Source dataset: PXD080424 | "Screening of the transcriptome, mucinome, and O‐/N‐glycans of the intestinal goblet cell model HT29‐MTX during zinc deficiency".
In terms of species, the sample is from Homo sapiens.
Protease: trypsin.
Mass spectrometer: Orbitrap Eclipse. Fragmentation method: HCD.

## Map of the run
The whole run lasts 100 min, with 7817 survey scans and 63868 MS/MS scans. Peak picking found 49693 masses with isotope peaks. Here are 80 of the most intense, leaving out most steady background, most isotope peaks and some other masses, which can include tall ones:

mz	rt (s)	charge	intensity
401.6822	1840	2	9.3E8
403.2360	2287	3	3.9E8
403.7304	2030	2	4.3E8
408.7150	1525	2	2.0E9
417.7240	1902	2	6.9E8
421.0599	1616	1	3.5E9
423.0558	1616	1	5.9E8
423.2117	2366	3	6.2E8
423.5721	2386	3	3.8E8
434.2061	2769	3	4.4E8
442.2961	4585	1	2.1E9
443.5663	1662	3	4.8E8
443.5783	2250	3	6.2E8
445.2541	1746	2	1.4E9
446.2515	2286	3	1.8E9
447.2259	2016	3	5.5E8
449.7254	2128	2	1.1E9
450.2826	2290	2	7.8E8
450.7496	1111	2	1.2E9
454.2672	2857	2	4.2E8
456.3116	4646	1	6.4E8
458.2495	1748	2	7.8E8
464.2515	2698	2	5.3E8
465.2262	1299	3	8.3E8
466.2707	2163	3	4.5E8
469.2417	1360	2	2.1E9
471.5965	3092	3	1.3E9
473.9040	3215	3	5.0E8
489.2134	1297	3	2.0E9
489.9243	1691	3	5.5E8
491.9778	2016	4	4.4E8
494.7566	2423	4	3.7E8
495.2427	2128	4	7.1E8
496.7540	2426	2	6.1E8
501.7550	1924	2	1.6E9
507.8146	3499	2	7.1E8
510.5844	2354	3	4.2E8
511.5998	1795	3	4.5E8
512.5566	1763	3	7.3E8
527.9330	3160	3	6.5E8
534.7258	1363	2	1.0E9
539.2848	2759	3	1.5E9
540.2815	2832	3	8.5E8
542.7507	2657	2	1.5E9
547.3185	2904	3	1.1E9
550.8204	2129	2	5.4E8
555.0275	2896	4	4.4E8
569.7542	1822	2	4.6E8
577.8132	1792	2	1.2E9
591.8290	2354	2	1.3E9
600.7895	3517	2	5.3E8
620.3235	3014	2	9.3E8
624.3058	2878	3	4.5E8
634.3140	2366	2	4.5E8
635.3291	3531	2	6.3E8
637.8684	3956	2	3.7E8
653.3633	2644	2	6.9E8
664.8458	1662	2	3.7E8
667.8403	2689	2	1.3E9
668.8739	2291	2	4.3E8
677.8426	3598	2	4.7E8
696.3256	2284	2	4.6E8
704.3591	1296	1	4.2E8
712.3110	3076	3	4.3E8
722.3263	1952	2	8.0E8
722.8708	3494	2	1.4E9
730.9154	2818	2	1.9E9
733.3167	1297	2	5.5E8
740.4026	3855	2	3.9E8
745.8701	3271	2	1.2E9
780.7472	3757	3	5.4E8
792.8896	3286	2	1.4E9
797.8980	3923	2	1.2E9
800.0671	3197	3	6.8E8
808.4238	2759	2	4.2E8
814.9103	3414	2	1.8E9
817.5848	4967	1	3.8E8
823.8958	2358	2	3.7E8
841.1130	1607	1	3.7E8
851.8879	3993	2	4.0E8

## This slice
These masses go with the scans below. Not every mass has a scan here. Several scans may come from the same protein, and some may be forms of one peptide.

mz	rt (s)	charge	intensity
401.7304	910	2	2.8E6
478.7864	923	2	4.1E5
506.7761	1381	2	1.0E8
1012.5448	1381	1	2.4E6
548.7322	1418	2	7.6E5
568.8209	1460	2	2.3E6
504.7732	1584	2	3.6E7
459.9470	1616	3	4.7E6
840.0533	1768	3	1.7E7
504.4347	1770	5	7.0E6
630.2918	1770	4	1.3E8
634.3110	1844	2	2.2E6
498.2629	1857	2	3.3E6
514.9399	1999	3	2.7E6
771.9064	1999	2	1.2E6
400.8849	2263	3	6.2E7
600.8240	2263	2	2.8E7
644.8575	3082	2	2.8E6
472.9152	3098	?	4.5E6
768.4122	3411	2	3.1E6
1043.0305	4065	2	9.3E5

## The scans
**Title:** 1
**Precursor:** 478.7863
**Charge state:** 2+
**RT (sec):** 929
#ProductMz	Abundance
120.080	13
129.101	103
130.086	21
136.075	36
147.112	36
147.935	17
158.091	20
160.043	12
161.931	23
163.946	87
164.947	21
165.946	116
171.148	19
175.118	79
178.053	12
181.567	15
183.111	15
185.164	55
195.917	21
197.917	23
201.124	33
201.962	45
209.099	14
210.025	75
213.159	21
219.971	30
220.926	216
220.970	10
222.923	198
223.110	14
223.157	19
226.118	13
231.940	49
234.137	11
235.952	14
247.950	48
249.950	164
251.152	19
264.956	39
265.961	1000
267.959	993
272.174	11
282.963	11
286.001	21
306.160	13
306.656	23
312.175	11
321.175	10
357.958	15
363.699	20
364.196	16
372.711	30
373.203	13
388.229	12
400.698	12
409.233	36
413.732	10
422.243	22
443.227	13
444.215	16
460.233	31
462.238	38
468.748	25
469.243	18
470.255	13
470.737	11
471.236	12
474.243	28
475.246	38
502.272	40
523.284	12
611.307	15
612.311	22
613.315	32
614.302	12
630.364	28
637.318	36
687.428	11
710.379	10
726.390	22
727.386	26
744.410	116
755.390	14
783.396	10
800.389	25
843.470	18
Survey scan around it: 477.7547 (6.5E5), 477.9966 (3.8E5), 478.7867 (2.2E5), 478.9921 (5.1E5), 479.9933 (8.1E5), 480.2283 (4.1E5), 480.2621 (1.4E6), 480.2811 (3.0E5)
Interpretation: IVNKNNVR - 90%
Protein: Hepatocyte growth factor receptor (MET, P08581)
Matched peaks: [(175.118, "y1"), (388.229, "y3"), (502.272, "y4"), (630.364, "y5"), (744.410, "y6"), (372.711, "y6++"), (843.470, "y7"), (422.243, "y7++"), (213.159, "b2"), (158.091, "y1-NH3"), (727.386, "y6-NH3"), (364.196, "y6-NH3++"), (413.732, "y7-NH3++"), (185.164, "a2")]

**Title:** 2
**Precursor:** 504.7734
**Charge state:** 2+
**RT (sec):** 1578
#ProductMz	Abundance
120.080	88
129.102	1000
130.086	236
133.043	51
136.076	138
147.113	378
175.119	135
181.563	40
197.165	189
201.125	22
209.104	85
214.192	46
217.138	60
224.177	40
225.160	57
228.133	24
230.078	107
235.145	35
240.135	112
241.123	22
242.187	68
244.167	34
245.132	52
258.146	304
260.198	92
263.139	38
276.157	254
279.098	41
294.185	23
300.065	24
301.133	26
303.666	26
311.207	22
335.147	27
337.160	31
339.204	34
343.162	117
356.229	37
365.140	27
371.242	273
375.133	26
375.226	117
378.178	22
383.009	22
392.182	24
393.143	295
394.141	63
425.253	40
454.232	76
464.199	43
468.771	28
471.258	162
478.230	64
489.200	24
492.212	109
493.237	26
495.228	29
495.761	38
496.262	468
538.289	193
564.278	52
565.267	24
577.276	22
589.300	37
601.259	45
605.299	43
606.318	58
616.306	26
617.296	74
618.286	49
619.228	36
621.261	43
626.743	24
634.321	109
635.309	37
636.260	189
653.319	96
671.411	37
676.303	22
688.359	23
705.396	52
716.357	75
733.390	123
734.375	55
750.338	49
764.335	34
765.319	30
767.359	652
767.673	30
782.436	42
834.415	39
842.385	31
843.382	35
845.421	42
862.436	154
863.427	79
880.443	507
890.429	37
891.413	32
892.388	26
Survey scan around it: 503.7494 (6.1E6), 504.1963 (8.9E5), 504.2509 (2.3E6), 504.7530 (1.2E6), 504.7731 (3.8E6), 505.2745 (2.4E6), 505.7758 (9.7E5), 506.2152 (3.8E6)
Interpretation: KINDYVEK - 99%
Protein: Alpha-1-antiproteinase (SERPINA1, P34955, Bos taurus), a common contaminant
Matched peaks: [(147.113, "y1"), (276.157, "y2"), (375.226, "y3"), (538.289, "y4"), (653.319, "y5"), (767.359, "y6"), (880.443, "y7"), (242.187, "b2"), (356.229, "b3"), (471.258, "b4"), (634.321, "b5"), (733.390, "b6"), (862.436, "b7"), (129.102, "y1-H2O"), (130.086, "y1-NH3"), (258.146, "y2-H2O"), (635.309, "y5-H2O"), (750.338, "y6-NH3"), (224.177, "b2-H2O"), (225.160, "b2-NH3"), (339.204, "b3-NH3"), (454.232, "b4-NH3"), (616.306, "b5-H2O"), (617.296, "b5-NH3"), (716.357, "b6-NH3"), (214.192, "a2"), (705.396, "a6"), (496.262, "precursor-NH3++"), (228.133, "int(IN)"), (230.078, "int(ND)"), (235.145, "int(YV-CO)"), (263.139, "int(YV)"), (279.098, "int(DY)"), (343.162, "int(IND)"), (392.182, "int(YVE)"), (393.143, "int(NDY)"), (492.212, "int(NDYV)"), (136.076, "immonium Y")]

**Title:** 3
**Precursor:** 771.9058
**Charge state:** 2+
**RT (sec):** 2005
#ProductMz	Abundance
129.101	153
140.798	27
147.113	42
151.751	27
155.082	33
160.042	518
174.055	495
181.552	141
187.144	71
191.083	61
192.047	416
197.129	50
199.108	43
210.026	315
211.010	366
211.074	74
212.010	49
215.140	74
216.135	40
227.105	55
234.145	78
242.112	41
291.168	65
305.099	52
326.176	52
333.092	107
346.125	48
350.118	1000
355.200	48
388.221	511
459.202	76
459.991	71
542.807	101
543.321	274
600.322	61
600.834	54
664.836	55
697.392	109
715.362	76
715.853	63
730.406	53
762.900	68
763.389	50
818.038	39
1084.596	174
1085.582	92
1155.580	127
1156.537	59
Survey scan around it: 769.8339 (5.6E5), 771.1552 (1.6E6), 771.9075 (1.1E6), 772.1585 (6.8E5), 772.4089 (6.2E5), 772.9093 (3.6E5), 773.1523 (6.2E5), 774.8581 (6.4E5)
Interpretation: LTEDPEKQTLPGSK - 99%
Protein: Nicotinate phosphoribosyltransferase (NAPRT, Q6XQN6)
Matched peaks: [(147.113, "y1"), (234.145, "y2"), (291.168, "y3"), (388.221, "y4"), (730.406, "y7"), (1084.596, "y10"), (542.807, "y10++"), (600.322, "y11++"), (664.836, "y12++"), (715.362, "y13++"), (215.140, "b2"), (459.202, "b4"), (1155.580, "b10"), (129.101, "y1-H2O"), (216.135, "y2-H2O"), (197.129, "b2-H2O"), (326.176, "b3-H2O"), (187.144, "a2"), (762.900, "precursor-H2O++"), (763.389, "precursor-NH3++"), (242.112, "int(PGS)"), (346.125, "int(TED)"), (355.200, "int(PEK)"), (697.392, "int(PEKQTL)")]

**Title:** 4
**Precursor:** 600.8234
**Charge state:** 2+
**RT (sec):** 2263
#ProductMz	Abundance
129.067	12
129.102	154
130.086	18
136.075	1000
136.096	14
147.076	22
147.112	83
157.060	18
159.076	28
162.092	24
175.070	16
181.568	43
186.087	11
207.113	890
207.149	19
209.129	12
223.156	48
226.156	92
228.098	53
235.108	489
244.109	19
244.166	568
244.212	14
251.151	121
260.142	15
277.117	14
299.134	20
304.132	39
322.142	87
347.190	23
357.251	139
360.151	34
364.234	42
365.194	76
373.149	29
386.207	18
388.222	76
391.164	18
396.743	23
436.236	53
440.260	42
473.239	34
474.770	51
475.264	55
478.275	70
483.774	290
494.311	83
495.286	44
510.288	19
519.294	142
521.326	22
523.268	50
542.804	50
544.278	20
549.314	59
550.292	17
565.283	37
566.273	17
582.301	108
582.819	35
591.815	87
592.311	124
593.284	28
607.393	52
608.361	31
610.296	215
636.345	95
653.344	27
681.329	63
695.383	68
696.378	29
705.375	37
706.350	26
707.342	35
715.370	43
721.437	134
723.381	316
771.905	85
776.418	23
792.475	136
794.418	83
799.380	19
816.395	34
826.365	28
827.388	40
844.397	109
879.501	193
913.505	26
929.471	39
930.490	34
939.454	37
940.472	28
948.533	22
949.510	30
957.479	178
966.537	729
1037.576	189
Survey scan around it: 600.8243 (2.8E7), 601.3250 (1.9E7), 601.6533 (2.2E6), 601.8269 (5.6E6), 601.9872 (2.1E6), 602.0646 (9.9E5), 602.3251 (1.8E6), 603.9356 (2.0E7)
Interpretation: YASSANLHLPK - 99%
Protein: Alpha-1-antiproteinase (SERPINA1, P34955, Bos taurus), a common contaminant
Matched peaks: [(147.112, "y1"), (244.166, "y2"), (357.251, "y3"), (494.311, "y4"), (607.393, "y5"), (721.437, "y6"), (792.475, "y7"), (396.743, "y7++"), (879.501, "y8"), (440.260, "y8++"), (966.537, "y9"), (483.774, "y9++"), (1037.576, "y10"), (519.294, "y10++"), (235.108, "b2"), (322.142, "b3"), (707.342, "b7"), (844.397, "b8"), (957.479, "b9"), (129.102, "y1-H2O"), (130.086, "y1-NH3"), (226.156, "y2-H2O"), (388.222, "y7-NH3++"), (948.533, "y9-H2O"), (949.510, "y9-NH3"), (474.770, "y9-H2O++"), (475.264, "y9-NH3++"), (510.288, "y10-H2O++"), (304.132, "b3-H2O"), (391.164, "b4-H2O"), (207.113, "a2"), (591.815, "precursor-H2O++"), (592.311, "precursor-NH3++"), (147.076, "int(SS-CO)"), (157.060, "int(SS-H2O)"), (159.076, "int(AS)"), (175.070, "int(SS)"), (186.087, "int(AN)"), (223.156, "int(LH-CO)"), (251.151, "int(LH)"), (360.151, "int(SSAN)"), (364.234, "int(LHL)"), (365.194, "int(NLH)"), (386.207, "int(SANL)"), (478.275, "int(NLHL)"), (136.075, "immonium Y")]

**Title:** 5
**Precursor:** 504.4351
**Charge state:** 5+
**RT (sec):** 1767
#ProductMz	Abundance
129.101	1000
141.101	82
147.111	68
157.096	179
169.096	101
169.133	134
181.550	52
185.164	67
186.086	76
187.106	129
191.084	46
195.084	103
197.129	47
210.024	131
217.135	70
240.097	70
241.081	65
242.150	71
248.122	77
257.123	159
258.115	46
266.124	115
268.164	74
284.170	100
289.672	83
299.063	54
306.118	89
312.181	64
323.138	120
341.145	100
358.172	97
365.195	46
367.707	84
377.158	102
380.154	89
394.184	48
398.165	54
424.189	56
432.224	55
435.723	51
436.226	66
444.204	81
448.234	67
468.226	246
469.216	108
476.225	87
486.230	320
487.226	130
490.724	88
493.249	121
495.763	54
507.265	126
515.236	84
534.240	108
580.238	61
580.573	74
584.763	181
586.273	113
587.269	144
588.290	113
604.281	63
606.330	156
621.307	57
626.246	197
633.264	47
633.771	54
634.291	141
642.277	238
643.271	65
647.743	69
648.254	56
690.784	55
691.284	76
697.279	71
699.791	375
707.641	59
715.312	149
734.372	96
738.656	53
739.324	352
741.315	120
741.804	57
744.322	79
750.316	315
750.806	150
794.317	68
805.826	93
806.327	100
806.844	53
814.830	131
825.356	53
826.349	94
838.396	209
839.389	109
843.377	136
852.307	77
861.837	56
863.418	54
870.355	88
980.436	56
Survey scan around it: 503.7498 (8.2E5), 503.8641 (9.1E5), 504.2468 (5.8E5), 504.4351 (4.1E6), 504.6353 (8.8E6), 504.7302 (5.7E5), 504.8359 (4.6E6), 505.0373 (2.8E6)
Interpretation: GVLQGHAVQETDDTSHQEAAC(+57.02)HK - 99%
Protein: Alpha-1-antiproteinase (SERPINA1, P34955, Bos taurus), a common contaminant
Matched peaks: [(147.111, "y1"), (284.170, "y2"), (444.204, "y3"), (515.236, "y4"), (586.273, "y5"), (715.312, "y6"), (843.377, "y7"), (980.436, "y8"), (490.724, "y8++"), (534.240, "y9++"), (584.763, "y10++"), (642.277, "y11++"), (699.791, "y12++"), (750.316, "y13++"), (814.830, "y14++"), (707.641, "y19+++"), (157.096, "b2"), (838.396, "b16++"), (825.356, "y7-H2O"), (826.349, "y7-NH3"), (633.264, "y11-H2O++"), (633.771, "y11-NH3++"), (690.784, "y12-H2O++"), (691.284, "y12-NH3++"), (741.315, "y13-H2O++"), (741.804, "y13-NH3++"), (805.826, "y14-H2O++"), (806.327, "y14-NH3++"), (870.355, "y15-NH3++"), (129.101, "a2"), (186.086, "int(QG)"), (242.150, "int(LQ)"), (266.124, "int(HQ)"), (365.195, "int(GHAV)"), (394.184, "int(QGHA)")]

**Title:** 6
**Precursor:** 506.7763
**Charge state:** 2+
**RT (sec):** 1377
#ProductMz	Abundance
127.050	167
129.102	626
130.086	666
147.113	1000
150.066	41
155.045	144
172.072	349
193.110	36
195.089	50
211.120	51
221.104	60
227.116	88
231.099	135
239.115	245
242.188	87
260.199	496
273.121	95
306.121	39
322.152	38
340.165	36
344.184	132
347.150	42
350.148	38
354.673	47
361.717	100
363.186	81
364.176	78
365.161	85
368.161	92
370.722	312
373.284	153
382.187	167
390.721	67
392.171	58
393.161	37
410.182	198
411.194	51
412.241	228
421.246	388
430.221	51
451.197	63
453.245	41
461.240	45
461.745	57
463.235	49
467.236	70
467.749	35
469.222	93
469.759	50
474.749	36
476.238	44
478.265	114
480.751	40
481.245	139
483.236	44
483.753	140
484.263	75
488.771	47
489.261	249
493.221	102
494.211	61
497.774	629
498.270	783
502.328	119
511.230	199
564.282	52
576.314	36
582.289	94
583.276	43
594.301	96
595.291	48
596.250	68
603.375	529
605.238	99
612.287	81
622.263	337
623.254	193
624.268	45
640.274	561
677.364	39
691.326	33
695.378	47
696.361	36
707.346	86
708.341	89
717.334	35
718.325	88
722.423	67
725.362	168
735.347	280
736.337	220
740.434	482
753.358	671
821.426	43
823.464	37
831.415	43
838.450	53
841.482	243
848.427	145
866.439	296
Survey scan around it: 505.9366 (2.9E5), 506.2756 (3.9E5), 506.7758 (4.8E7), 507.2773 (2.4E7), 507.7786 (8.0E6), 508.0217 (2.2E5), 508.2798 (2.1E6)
Interpretation: GNTHTEILK - 99%
Protein: Alpha-1-antiproteinase (SERPINA1, P34955, Bos taurus), a common contaminant
Matched peaks: [(147.113, "y1"), (260.199, "y2"), (373.284, "y3"), (502.328, "y4"), (603.375, "y5"), (740.434, "y6"), (370.722, "y6++"), (841.482, "y7"), (421.246, "y7++"), (478.265, "y8++"), (172.072, "b2"), (273.121, "b3"), (410.182, "b4"), (511.230, "b5"), (640.274, "b6"), (753.358, "b7"), (866.439, "b8"), (129.102, "y1-H2O"), (130.086, "y1-NH3"), (242.188, "y2-H2O"), (722.423, "y6-H2O"), (361.717, "y6-H2O++"), (823.464, "y7-H2O"), (412.241, "y7-H2O++"), (469.759, "y8-NH3++"), (155.045, "b2-NH3"), (392.171, "b4-H2O"), (493.221, "b5-H2O"), (622.263, "b6-H2O"), (623.254, "b6-NH3"), (735.347, "b7-H2O"), (736.337, "b7-NH3"), (848.427, "b8-H2O"), (382.187, "a4"), (483.236, "a5"), (725.362, "a7"), (838.450, "a8"), (497.774, "precursor-H2O++"), (498.270, "precursor-NH3++"), (211.120, "int(TH-CO)"), (221.104, "int(TH-H2O)"), (231.099, "int(TE)"), (239.115, "int(TH)"), (322.152, "int(THT-H2O)"), (340.165, "int(THT)"), (344.184, "int(TEI)"), (350.148, "int(HTE-H2O)"), (368.161, "int(HTE)"), (481.245, "int(HTEI)")]

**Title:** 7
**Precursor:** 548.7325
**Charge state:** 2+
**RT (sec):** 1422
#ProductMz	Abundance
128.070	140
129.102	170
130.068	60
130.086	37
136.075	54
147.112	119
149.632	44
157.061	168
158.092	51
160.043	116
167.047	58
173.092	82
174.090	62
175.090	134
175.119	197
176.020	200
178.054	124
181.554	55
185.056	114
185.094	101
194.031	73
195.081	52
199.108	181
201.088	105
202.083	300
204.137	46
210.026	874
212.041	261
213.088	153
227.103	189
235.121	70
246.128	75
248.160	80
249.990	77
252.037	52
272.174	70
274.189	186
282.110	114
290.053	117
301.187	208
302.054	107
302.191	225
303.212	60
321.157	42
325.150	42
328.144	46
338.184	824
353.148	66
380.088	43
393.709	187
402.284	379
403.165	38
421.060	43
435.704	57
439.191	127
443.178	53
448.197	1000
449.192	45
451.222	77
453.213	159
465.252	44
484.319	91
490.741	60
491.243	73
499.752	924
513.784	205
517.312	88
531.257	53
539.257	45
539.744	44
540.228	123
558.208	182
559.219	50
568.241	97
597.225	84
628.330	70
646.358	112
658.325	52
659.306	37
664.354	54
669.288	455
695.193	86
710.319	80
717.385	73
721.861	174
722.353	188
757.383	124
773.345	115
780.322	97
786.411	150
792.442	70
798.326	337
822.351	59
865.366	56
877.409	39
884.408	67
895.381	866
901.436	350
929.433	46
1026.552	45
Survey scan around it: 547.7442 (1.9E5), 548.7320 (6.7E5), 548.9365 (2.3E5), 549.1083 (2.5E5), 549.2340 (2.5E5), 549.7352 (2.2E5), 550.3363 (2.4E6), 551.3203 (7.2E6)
Interpretation: SNPETDDYR - 99%
Protein: Sec1 family domain-containing protein 1 (SCFD1, Q8WVM8)
Matched peaks: [(175.119, "y1"), (338.184, "y2"), (453.213, "y3"), (568.241, "y4"), (669.288, "y5"), (798.326, "y6"), (895.381, "y7"), (448.197, "y7++"), (202.083, "b2"), (158.092, "y1-NH3"), (321.157, "y2-NH3"), (780.322, "y6-H2O"), (439.191, "y7-H2O++"), (185.056, "b2-NH3"), (282.110, "b3-NH3"), (174.090, "a2"), (540.228, "precursor-NH3++"), (443.178, "int(PETD)"), (558.208, "int(PETDD)"), (136.075, "immonium Y")]

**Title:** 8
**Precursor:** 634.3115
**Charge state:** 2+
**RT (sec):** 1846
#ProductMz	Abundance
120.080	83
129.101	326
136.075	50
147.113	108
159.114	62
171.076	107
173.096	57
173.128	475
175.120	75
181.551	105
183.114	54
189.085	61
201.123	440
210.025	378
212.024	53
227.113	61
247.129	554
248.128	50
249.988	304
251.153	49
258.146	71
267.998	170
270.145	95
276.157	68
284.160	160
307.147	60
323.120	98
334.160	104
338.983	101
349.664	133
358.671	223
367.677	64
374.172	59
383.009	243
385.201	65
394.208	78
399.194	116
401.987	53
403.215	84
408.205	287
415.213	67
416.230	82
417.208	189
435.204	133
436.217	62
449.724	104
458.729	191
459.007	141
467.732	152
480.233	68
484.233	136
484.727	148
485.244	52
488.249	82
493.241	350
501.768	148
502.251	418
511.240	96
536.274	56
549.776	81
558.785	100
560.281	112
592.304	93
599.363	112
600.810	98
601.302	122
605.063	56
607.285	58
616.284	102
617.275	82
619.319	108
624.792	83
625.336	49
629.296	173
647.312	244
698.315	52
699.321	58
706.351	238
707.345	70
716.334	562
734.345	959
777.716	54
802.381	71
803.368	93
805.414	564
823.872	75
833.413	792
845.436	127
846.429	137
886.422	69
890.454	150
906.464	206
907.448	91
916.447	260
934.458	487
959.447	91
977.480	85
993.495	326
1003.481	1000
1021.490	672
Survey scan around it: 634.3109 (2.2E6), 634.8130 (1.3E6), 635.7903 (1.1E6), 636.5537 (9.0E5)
Interpretation: SRTASGSSVTSLD - 99%
Protein: Protein NDRG1 (NDRG1, Q92597)
Matched peaks: [(247.129, "y2"), (334.160, "y3"), (435.204, "y4"), (416.230, "b4"), (560.281, "b6"), (647.312, "b7"), (734.345, "b8"), (367.677, "b8++"), (833.413, "b9"), (417.208, "b9++"), (934.458, "b10"), (467.732, "b10++"), (1021.490, "b11"), (511.240, "b11++"), (227.113, "b2-NH3"), (399.194, "b4-NH3"), (485.244, "b5-H2O"), (629.296, "b7-H2O"), (716.334, "b8-H2O"), (358.671, "b8-H2O++"), (408.205, "b9-H2O++"), (916.447, "b10-H2O"), (458.729, "b10-H2O++"), (1003.481, "b11-H2O"), (502.251, "b11-H2O++"), (558.785, "b12-H2O++"), (619.319, "a7"), (706.351, "a8"), (805.414, "a9"), (906.464, "a10"), (993.495, "a11"), (171.076, "int(TS-H2O)"), (173.128, "int(VT-CO)"), (183.114, "int(VT-H2O)"), (189.085, "int(TS)"), (201.123, "int(VT)")]

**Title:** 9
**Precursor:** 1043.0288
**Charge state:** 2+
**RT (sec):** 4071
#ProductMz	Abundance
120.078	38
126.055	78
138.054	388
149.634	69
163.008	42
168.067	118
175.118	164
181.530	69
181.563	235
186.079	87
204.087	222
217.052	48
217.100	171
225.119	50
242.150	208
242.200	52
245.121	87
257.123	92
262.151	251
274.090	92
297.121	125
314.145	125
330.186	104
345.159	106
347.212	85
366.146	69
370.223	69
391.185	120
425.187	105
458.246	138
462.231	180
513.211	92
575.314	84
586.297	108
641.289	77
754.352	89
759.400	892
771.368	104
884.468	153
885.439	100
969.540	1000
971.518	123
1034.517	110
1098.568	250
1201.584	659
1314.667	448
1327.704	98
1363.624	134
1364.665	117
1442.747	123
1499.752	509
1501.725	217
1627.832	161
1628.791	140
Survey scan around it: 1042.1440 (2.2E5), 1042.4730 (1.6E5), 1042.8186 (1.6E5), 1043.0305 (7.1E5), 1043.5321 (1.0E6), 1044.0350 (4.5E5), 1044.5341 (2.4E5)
Interpretation: LCLQQGQLCEPLPSLAESR - 99%
Protein: Nicotinate phosphoribosyltransferase (NAPRT, Q6XQN6)
Matched peaks: [(175.118, "y1"), (262.151, "y2"), (462.231, "y4"), (575.314, "y5"), (759.400, "y7"), (969.540, "y9"), (1098.568, "y10"), (1201.584, "y11"), (1314.667, "y12"), (1442.747, "y13"), (1499.752, "y14"), (1627.832, "y15"), (217.100, "b2"), (330.186, "b3"), (458.246, "b4"), (586.297, "b5"), (771.368, "b7"), (884.468, "b8"), (245.121, "y2-NH3"), (754.352, "b7-NH3"), (1034.517, "precursor-NH3++"), (242.150, "int(LQ)"), (257.123, "int(QQ)"), (314.145, "int(QQG)"), (345.159, "int(CLQ)")]

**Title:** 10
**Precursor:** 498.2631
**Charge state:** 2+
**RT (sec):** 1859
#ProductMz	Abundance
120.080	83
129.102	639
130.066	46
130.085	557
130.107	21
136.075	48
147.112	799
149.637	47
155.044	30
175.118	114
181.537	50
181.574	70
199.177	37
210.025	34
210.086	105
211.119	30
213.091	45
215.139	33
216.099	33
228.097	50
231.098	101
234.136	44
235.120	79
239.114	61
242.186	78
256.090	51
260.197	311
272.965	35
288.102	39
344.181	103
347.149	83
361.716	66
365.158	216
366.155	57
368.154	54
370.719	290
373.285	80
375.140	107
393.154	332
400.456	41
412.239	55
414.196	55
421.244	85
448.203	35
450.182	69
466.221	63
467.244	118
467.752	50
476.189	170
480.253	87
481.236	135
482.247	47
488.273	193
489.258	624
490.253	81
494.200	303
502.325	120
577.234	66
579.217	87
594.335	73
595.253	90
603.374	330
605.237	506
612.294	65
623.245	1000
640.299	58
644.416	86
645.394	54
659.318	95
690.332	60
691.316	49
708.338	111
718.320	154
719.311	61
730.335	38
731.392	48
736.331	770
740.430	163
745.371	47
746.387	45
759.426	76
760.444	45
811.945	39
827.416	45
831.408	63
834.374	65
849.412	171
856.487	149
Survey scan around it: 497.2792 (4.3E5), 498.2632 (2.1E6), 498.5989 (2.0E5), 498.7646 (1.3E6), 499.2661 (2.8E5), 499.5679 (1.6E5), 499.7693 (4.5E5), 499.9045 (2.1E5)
Against scan 6, the neutral mass is about 17.03 Da lighter. Shared peaks include that scan's y1, y2, y3, y4, y5, y6, y6++ and y7++. Moved by the same mass: scan 6's b2 to 155.044, b3 to 256.090, b4 to 393.154, b5 to 494.200, b6 to 623.245.
Interpretation: GN(-17.03)THTEILK - 75%
Protein: Alpha-1-antiproteinase (SERPINA1, P34955, Bos taurus), a common contaminant, if the peptide is right
Matched peaks: [(147.112, "y1"), (260.197, "y2"), (373.285, "y3"), (502.325, "y4"), (603.374, "y5"), (740.430, "y6"), (370.719, "y6++"), (421.244, "y7++"), (155.044, "b2"), (256.090, "b3"), (393.154, "b4"), (494.200, "b5"), (623.245, "b6"), (736.331, "b7"), (849.412, "b8"), (129.102, "y1-H2O"), (130.085, "y1-NH3"), (242.186, "y2-H2O"), (361.716, "y6-H2O++"), (412.239, "y7-H2O++"), (375.140, "b4-H2O"), (476.189, "b5-H2O"), (605.237, "b6-H2O"), (718.320, "b7-H2O"), (719.311, "b7-NH3"), (831.408, "b8-H2O"), (228.097, "a3"), (365.158, "a4"), (595.253, "a6"), (708.338, "a7"), (489.258, "precursor-H2O++"), (211.119, "int(TH-CO)"), (231.098, "int(TE)"), (239.114, "int(TH)"), (344.181, "int(TEI)"), (130.107, "y1-H2O M+1")]

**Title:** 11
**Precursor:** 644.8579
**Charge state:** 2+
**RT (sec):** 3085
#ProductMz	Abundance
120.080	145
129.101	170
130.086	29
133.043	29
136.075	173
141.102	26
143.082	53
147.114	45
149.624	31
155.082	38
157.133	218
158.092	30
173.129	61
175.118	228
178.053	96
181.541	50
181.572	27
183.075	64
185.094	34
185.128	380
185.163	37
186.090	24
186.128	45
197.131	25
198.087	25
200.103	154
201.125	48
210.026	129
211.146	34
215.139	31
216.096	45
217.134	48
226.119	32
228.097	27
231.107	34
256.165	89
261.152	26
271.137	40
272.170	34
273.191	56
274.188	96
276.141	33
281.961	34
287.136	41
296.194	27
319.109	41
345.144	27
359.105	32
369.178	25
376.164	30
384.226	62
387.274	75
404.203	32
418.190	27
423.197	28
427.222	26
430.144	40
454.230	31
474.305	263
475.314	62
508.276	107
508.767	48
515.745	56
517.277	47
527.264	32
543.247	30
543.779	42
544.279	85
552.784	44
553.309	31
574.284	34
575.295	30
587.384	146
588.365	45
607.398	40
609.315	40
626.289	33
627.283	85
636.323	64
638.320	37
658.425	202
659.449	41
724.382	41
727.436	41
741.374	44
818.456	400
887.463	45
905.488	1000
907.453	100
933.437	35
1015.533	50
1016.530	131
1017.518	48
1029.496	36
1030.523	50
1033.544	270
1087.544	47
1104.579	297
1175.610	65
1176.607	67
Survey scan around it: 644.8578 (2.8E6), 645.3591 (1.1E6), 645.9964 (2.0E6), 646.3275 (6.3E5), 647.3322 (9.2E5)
Interpretation: LAAQSC(+57.02)ALSLVR - 99%
Protein: ATP-dependent RNA helicase A (DHX9, Q08211)
Matched peaks: [(175.118, "y1"), (274.188, "y2"), (387.274, "y3"), (474.305, "y4"), (587.384, "y5"), (658.425, "y6"), (818.456, "y7"), (905.488, "y8"), (1033.544, "y9"), (517.277, "y9++"), (1104.579, "y10"), (1175.610, "y11"), (185.128, "b2"), (256.165, "b3"), (384.226, "b4"), (1015.533, "b10"), (158.092, "y1-NH3"), (887.463, "y8-H2O"), (1016.530, "y9-NH3"), (508.276, "y9-H2O++"), (508.767, "y9-NH3++"), (1087.544, "y10-NH3"), (543.779, "y10-H2O++"), (544.279, "y10-NH3++"), (454.230, "b5-NH3"), (157.133, "a2"), (143.082, "int(AA)"), (173.129, "int(LS-CO)"), (198.087, "int(QS-H2O)"), (200.103, "int(AQ)"), (201.125, "int(LS)"), (216.096, "int(QS)"), (287.136, "int(AQS)"), (319.109, "int(SC(+57.02)A)"), (133.043, "immonium C(cam)"), (1176.607, "y11 M+1")]

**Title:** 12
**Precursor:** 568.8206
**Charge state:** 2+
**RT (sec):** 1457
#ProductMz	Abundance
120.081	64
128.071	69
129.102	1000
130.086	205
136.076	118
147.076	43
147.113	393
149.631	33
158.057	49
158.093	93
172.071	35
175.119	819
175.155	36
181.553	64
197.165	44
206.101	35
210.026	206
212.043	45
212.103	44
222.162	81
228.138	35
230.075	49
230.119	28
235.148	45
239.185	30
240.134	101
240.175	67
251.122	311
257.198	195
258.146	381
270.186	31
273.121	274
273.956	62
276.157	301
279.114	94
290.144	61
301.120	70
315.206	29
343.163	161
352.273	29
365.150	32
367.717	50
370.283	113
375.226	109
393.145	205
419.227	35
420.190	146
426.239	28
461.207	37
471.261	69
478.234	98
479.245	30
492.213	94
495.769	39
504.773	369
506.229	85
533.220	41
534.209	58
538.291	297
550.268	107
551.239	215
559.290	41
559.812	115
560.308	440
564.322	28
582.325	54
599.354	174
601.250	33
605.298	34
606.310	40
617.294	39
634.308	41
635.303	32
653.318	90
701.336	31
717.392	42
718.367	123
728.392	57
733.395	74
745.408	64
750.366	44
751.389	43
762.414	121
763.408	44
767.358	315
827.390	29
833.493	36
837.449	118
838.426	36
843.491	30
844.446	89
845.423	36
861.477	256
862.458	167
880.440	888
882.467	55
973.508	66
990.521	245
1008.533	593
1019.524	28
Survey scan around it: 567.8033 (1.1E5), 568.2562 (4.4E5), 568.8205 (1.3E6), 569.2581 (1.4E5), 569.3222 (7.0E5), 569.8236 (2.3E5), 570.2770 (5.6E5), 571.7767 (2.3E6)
Relative to scan 2, the neutral mass is about 128.09 Da heavier. Shared peaks include that scan's y1, y2, y3, y4, y5, y6 and y7. Shifted by that mass: that scan's b2 to 370.283 (b3 here), b4 to 599.354 (b5 here), b5 to 762.414 (b6 here), b6 to 861.477 (b7 here), b7 to 990.521 (b8 here).
Interpretation: KKINDYVEK - 99%
Protein: Alpha-1-antiproteinase (SERPINA1, P34955, Bos taurus), a common contaminant
Matched peaks: [(147.113, "y1"), (276.157, "y2"), (375.226, "y3"), (538.291, "y4"), (653.318, "y5"), (767.358, "y6"), (880.440, "y7"), (1008.533, "y8"), (504.773, "y8++"), (257.198, "b2"), (370.283, "b3"), (599.354, "b5"), (762.414, "b6"), (861.477, "b7"), (990.521, "b8"), (495.769, "b8++"), (129.102, "y1-H2O"), (130.086, "y1-NH3"), (258.146, "y2-H2O"), (635.303, "y5-H2O"), (239.185, "b2-H2O"), (240.175, "b2-NH3"), (352.273, "b3-H2O"), (582.325, "b5-NH3"), (844.446, "b7-NH3"), (973.508, "b8-NH3"), (833.493, "a7"), (559.812, "precursor-H2O++"), (560.308, "precursor-NH3++"), (343.163, "int(IND)"), (393.145, "int(NDY)"), (471.261, "int(KIND)"), (492.213, "int(NDYV)"), (506.229, "int(INDY)"), (136.076, "immonium Y")]

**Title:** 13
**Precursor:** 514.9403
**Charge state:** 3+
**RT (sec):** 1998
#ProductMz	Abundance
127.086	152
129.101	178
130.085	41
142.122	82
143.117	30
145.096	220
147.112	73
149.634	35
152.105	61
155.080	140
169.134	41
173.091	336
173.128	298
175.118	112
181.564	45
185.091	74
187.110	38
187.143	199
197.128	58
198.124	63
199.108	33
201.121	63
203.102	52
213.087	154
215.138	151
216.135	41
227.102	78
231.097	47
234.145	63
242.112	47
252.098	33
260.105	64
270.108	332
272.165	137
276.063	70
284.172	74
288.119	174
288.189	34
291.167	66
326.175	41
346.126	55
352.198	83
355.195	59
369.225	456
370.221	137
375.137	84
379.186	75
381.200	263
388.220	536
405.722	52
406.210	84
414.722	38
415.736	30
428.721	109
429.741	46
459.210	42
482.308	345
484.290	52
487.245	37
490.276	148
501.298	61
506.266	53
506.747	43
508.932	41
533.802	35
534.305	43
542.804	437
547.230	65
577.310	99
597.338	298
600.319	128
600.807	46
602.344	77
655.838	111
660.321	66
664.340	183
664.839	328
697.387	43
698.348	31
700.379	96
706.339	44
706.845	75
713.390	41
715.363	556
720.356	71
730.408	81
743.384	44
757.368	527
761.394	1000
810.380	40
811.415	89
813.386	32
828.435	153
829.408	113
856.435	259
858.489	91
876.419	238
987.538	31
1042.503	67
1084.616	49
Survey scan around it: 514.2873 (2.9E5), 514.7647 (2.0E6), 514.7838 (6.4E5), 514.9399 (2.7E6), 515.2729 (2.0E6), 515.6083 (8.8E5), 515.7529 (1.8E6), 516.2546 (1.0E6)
The same neutral mass as scan 3, in a different charge state and at about the same time. Shared peaks include scan 3's y3, y4, y7, y10, y10++, y11++, y12++ and y13++.
Interpretation: LTEDPEKQTLPGSK - 99%
Protein: Nicotinate phosphoribosyltransferase (NAPRT, Q6XQN6)
Matched peaks: [(147.112, "y1"), (234.145, "y2"), (291.167, "y3"), (388.220, "y4"), (501.298, "y5"), (602.344, "y6"), (730.408, "y7"), (858.489, "y8"), (987.538, "y9"), (1084.616, "y10"), (542.804, "y10++"), (600.319, "y11++"), (664.839, "y12++"), (715.363, "y13++"), (215.138, "b2"), (459.210, "b4"), (813.386, "b7"), (1042.503, "b9"), (129.101, "y1-H2O"), (130.085, "y1-NH3"), (216.135, "y2-H2O"), (713.390, "y7-NH3"), (533.802, "y10-H2O++"), (655.838, "y12-H2O++"), (706.845, "y13-NH3++"), (197.128, "b2-H2O"), (326.175, "b3-H2O"), (187.143, "a2"), (508.932, "precursor-H2O+++"), (242.112, "int(PGS)"), (346.126, "int(TED)"), (355.195, "int(PEK)"), (697.387, "int(PEKQTL)"), (534.305, "y10-H2O++ M+1")]
Likely also present: GPDPSSPAFR, 2+, precursor 515.75. Ions: b2 155.080, y1 175.118, b3 270.108, y4 490.276, y5 577.310, y6 664.340, y7 761.394, y8 876.419

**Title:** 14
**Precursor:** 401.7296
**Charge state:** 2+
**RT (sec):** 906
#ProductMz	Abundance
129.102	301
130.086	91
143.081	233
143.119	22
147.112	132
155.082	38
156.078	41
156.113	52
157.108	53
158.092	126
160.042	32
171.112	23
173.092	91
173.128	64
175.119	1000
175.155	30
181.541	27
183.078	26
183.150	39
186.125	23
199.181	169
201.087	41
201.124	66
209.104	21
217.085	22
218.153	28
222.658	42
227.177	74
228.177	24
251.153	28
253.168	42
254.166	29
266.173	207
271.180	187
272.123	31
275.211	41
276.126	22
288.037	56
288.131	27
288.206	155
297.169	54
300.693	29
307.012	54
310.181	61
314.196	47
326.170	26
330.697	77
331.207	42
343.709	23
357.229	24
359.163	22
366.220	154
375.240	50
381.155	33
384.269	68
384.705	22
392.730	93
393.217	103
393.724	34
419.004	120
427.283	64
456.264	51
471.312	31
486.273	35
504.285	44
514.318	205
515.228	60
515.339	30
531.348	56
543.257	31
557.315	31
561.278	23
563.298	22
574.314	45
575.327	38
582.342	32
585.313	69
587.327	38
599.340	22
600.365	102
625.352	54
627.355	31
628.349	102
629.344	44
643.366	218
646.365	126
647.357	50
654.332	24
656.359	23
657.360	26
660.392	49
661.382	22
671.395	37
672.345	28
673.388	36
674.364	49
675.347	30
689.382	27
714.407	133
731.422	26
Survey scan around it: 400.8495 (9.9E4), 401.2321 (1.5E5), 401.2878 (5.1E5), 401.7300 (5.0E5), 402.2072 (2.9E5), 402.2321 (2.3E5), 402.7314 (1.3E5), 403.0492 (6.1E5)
Interpretation: AAESIRR - 60%
Matched peaks: [(175.119, "y1"), (531.348, "y4"), (266.173, "y4++"), (660.392, "y5"), (330.697, "y5++"), (731.422, "y6"), (366.220, "y6++"), (143.081, "b2"), (272.123, "b3"), (359.163, "b4"), (628.349, "b6"), (157.108, "y1-H2O"), (158.092, "y1-NH3"), (314.196, "y2-NH3"), (427.283, "y3-NH3"), (514.318, "y4-NH3"), (643.366, "y5-NH3"), (714.407, "y6-NH3"), (392.730, "precursor-H2O++"), (393.217, "precursor-NH3++"), (357.229, "int(SIR)"), (486.273, "int(ESIR)")]

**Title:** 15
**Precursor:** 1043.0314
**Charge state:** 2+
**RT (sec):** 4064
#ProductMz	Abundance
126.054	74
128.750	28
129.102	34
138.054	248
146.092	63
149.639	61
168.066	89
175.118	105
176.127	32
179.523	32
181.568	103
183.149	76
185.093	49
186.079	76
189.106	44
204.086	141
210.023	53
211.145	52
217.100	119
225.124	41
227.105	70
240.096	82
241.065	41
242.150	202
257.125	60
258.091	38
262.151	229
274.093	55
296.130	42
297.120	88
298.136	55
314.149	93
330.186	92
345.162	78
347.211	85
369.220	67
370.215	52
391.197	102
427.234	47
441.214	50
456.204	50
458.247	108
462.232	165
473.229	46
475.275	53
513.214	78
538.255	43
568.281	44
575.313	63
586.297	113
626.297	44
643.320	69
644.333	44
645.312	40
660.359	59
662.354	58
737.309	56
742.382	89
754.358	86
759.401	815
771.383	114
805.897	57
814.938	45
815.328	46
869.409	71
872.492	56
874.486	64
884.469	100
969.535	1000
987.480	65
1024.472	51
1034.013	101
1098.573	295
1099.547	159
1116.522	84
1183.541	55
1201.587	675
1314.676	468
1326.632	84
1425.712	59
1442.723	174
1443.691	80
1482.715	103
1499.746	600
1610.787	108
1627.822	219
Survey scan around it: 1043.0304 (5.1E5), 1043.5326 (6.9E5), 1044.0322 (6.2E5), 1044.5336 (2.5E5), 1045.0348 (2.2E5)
Same precursor as scan 9 and at about the same time. Shared peaks include scan 9's y7, y9, y10, y11, y12, y13, y14 and y15.
Interpretation: LCLQQGQLCEPLPSLAESR - 99%
Protein: Nicotinate phosphoribosyltransferase (NAPRT, Q6XQN6)
Matched peaks: [(175.118, "y1"), (262.151, "y2"), (391.197, "y3"), (462.232, "y4"), (575.313, "y5"), (662.354, "y6"), (759.401, "y7"), (872.492, "y8"), (969.535, "y9"), (1098.573, "y10"), (1201.587, "y11"), (1314.676, "y12"), (1442.723, "y13"), (1499.746, "y14"), (1627.822, "y15"), (217.100, "b2"), (330.186, "b3"), (458.247, "b4"), (586.297, "b5"), (643.320, "b6"), (771.383, "b7"), (884.469, "b8"), (987.480, "b9"), (1116.522, "b10"), (1326.632, "b12"), (644.333, "y6-H2O"), (645.312, "y6-NH3"), (742.382, "y7-NH3"), (1425.712, "y13-NH3"), (1482.715, "y14-NH3"), (1610.787, "y15-NH3"), (805.897, "y15-NH3++"), (441.214, "b4-NH3"), (568.281, "b5-H2O"), (626.297, "b6-NH3"), (754.358, "b7-NH3"), (189.106, "a2"), (1034.013, "precursor-H2O++"), (183.149, "int(PL-CO)"), (185.093, "int(PS)"), (211.145, "int(PL)"), (242.150, "int(LQ)"), (257.125, "int(QQ)"), (314.149, "int(QQG)"), (345.162, "int(CLQ)"), (427.234, "int(LQQG)")]

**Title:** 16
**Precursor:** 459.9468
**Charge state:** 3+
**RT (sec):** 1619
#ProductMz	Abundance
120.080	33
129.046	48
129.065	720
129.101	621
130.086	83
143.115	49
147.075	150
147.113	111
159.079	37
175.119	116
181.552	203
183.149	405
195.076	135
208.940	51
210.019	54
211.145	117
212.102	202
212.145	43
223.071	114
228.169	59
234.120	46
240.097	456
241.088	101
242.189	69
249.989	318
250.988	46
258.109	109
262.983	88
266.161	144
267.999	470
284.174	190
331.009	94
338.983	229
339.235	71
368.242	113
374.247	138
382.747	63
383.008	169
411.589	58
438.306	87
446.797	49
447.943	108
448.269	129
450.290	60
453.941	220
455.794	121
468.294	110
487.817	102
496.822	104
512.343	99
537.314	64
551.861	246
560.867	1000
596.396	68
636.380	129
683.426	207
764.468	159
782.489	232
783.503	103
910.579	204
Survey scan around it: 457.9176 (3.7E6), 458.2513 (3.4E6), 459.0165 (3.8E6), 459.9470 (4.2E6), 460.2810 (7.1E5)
Interpretation: EQPLKVSKALHK - 99%
Protein: Alpha-1-antiproteinase (SERPINA1, P34955, Bos taurus), a common contaminant
Matched peaks: [(147.113, "y1"), (284.174, "y2"), (468.294, "y4"), (596.396, "y5"), (683.426, "y6"), (782.489, "y7"), (910.579, "y8"), (455.794, "y8++"), (512.343, "y9++"), (560.867, "y10++"), (374.247, "y10+++"), (258.109, "b2"), (129.101, "y1-H2O"), (130.086, "y1-NH3"), (266.161, "y2-H2O"), (764.468, "y7-H2O"), (382.747, "y7-H2O++"), (446.797, "y8-H2O++"), (551.861, "y10-H2O++"), (240.097, "b2-H2O"), (453.941, "precursor-H2O+++"), (438.306, "int(PLKV)")]

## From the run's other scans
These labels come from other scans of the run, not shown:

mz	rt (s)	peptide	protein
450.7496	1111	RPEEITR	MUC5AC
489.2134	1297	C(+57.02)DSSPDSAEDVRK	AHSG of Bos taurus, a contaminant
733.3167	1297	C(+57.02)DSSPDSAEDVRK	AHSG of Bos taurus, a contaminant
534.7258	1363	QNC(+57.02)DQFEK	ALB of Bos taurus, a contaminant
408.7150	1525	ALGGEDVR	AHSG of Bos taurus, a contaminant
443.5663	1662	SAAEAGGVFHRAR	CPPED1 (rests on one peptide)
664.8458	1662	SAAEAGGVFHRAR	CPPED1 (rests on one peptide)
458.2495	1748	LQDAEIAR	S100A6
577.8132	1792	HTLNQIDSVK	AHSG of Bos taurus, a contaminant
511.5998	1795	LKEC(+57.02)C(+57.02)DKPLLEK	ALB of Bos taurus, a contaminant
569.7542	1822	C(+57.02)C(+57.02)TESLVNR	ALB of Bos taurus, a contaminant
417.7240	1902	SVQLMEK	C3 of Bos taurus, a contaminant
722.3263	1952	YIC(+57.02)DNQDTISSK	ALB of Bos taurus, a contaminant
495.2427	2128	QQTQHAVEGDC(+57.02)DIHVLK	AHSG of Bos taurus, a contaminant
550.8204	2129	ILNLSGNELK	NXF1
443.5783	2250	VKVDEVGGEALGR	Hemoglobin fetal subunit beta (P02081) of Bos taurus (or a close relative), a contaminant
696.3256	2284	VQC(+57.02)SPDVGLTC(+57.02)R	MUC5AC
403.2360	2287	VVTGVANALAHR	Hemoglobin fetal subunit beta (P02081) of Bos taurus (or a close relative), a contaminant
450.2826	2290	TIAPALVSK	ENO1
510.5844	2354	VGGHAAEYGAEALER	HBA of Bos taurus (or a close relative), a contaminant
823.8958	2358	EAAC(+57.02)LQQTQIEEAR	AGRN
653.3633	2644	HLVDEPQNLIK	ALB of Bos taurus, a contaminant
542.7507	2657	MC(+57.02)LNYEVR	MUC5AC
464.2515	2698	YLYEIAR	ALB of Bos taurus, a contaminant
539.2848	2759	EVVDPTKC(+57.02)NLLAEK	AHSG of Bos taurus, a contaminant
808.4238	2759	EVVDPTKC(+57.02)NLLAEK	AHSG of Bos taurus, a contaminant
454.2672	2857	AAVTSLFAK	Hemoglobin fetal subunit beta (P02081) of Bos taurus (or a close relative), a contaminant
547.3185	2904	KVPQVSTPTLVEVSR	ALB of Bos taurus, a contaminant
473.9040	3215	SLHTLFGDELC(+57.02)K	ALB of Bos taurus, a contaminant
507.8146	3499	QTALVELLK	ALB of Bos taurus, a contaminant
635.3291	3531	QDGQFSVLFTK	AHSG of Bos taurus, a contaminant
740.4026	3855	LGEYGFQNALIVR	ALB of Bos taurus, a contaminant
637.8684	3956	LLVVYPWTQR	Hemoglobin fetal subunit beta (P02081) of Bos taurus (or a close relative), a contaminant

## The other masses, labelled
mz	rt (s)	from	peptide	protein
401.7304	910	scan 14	AAESIRR (uncertain)	-
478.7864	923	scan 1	IVNKNNVR	MET
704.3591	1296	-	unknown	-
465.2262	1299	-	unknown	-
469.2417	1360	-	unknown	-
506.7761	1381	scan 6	GNTHTEILK	SERPINA1 of Bos taurus, a contaminant
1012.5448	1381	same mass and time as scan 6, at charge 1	GNTHTEILK	SERPINA1 of Bos taurus, a contaminant
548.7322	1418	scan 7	SNPETDDYR	SCFD1
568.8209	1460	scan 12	KKINDYVEK	SERPINA1 of Bos taurus, a contaminant
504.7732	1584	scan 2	KINDYVEK	SERPINA1 of Bos taurus, a contaminant
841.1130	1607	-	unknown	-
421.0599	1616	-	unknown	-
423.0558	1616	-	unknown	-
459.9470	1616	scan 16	EQPLKVSKALHK	SERPINA1 of Bos taurus, a contaminant
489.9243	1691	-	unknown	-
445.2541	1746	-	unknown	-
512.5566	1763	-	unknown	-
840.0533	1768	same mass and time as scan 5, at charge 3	GVLQGHAVQETDDTSHQEAAC(+57.02)HK	SERPINA1 of Bos taurus, a contaminant
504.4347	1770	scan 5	GVLQGHAVQETDDTSHQEAAC(+57.02)HK	SERPINA1 of Bos taurus, a contaminant
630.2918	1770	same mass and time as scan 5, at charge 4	GVLQGHAVQETDDTSHQEAAC(+57.02)HK	SERPINA1 of Bos taurus, a contaminant
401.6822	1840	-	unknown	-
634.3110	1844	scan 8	SRTASGSSVTSLD	NDRG1
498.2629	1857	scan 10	GN(-17.03)THTEILK (uncertain)	SERPINA1 of Bos taurus, a contaminant, if the peptide is right
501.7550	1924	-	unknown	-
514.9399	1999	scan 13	LTEDPEKQTLPGSK	NAPRT
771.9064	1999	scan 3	LTEDPEKQTLPGSK	NAPRT
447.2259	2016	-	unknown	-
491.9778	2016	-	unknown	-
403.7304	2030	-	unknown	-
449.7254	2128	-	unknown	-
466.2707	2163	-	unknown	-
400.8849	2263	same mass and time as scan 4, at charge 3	YASSANLHLPK	SERPINA1 of Bos taurus, a contaminant
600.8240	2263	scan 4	YASSANLHLPK	SERPINA1 of Bos taurus, a contaminant
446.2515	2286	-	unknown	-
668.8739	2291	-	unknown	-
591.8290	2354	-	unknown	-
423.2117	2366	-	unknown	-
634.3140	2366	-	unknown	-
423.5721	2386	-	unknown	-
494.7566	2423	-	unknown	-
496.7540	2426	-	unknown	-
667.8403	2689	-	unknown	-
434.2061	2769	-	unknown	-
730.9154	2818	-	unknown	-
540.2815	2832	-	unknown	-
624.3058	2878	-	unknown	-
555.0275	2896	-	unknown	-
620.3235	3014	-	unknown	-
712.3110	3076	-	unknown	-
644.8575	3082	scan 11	LAAQSC(+57.02)ALSLVR	DHX9
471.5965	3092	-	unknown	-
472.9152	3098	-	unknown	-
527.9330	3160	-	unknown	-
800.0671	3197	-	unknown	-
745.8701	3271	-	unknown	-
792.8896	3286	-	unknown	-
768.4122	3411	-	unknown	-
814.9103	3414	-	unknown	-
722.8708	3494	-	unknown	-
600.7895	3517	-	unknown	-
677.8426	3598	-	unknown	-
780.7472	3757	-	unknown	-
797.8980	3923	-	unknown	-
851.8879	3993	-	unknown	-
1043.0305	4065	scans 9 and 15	LCLQQGQLCEPLPSLAESR	NAPRT
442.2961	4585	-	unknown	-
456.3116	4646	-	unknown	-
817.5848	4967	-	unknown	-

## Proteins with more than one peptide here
- Scans 2, 4, 5, 6, 12 and 16: 6 peptides of Alpha-1-antiproteinase (SERPINA1, P34955, Bos taurus), a common contaminant. These scans cover residues 25-47, 92-100, 177-185, 302-312 and 346-357 of its 416 residues. Scan 10 may belong here too.
- Scans 3, 9, 13 and 15: 2 peptides of Nicotinate phosphoribosyltransferase (NAPRT, Q6XQN6). These scans cover residues 408-421 and 476-494 of its 538 residues.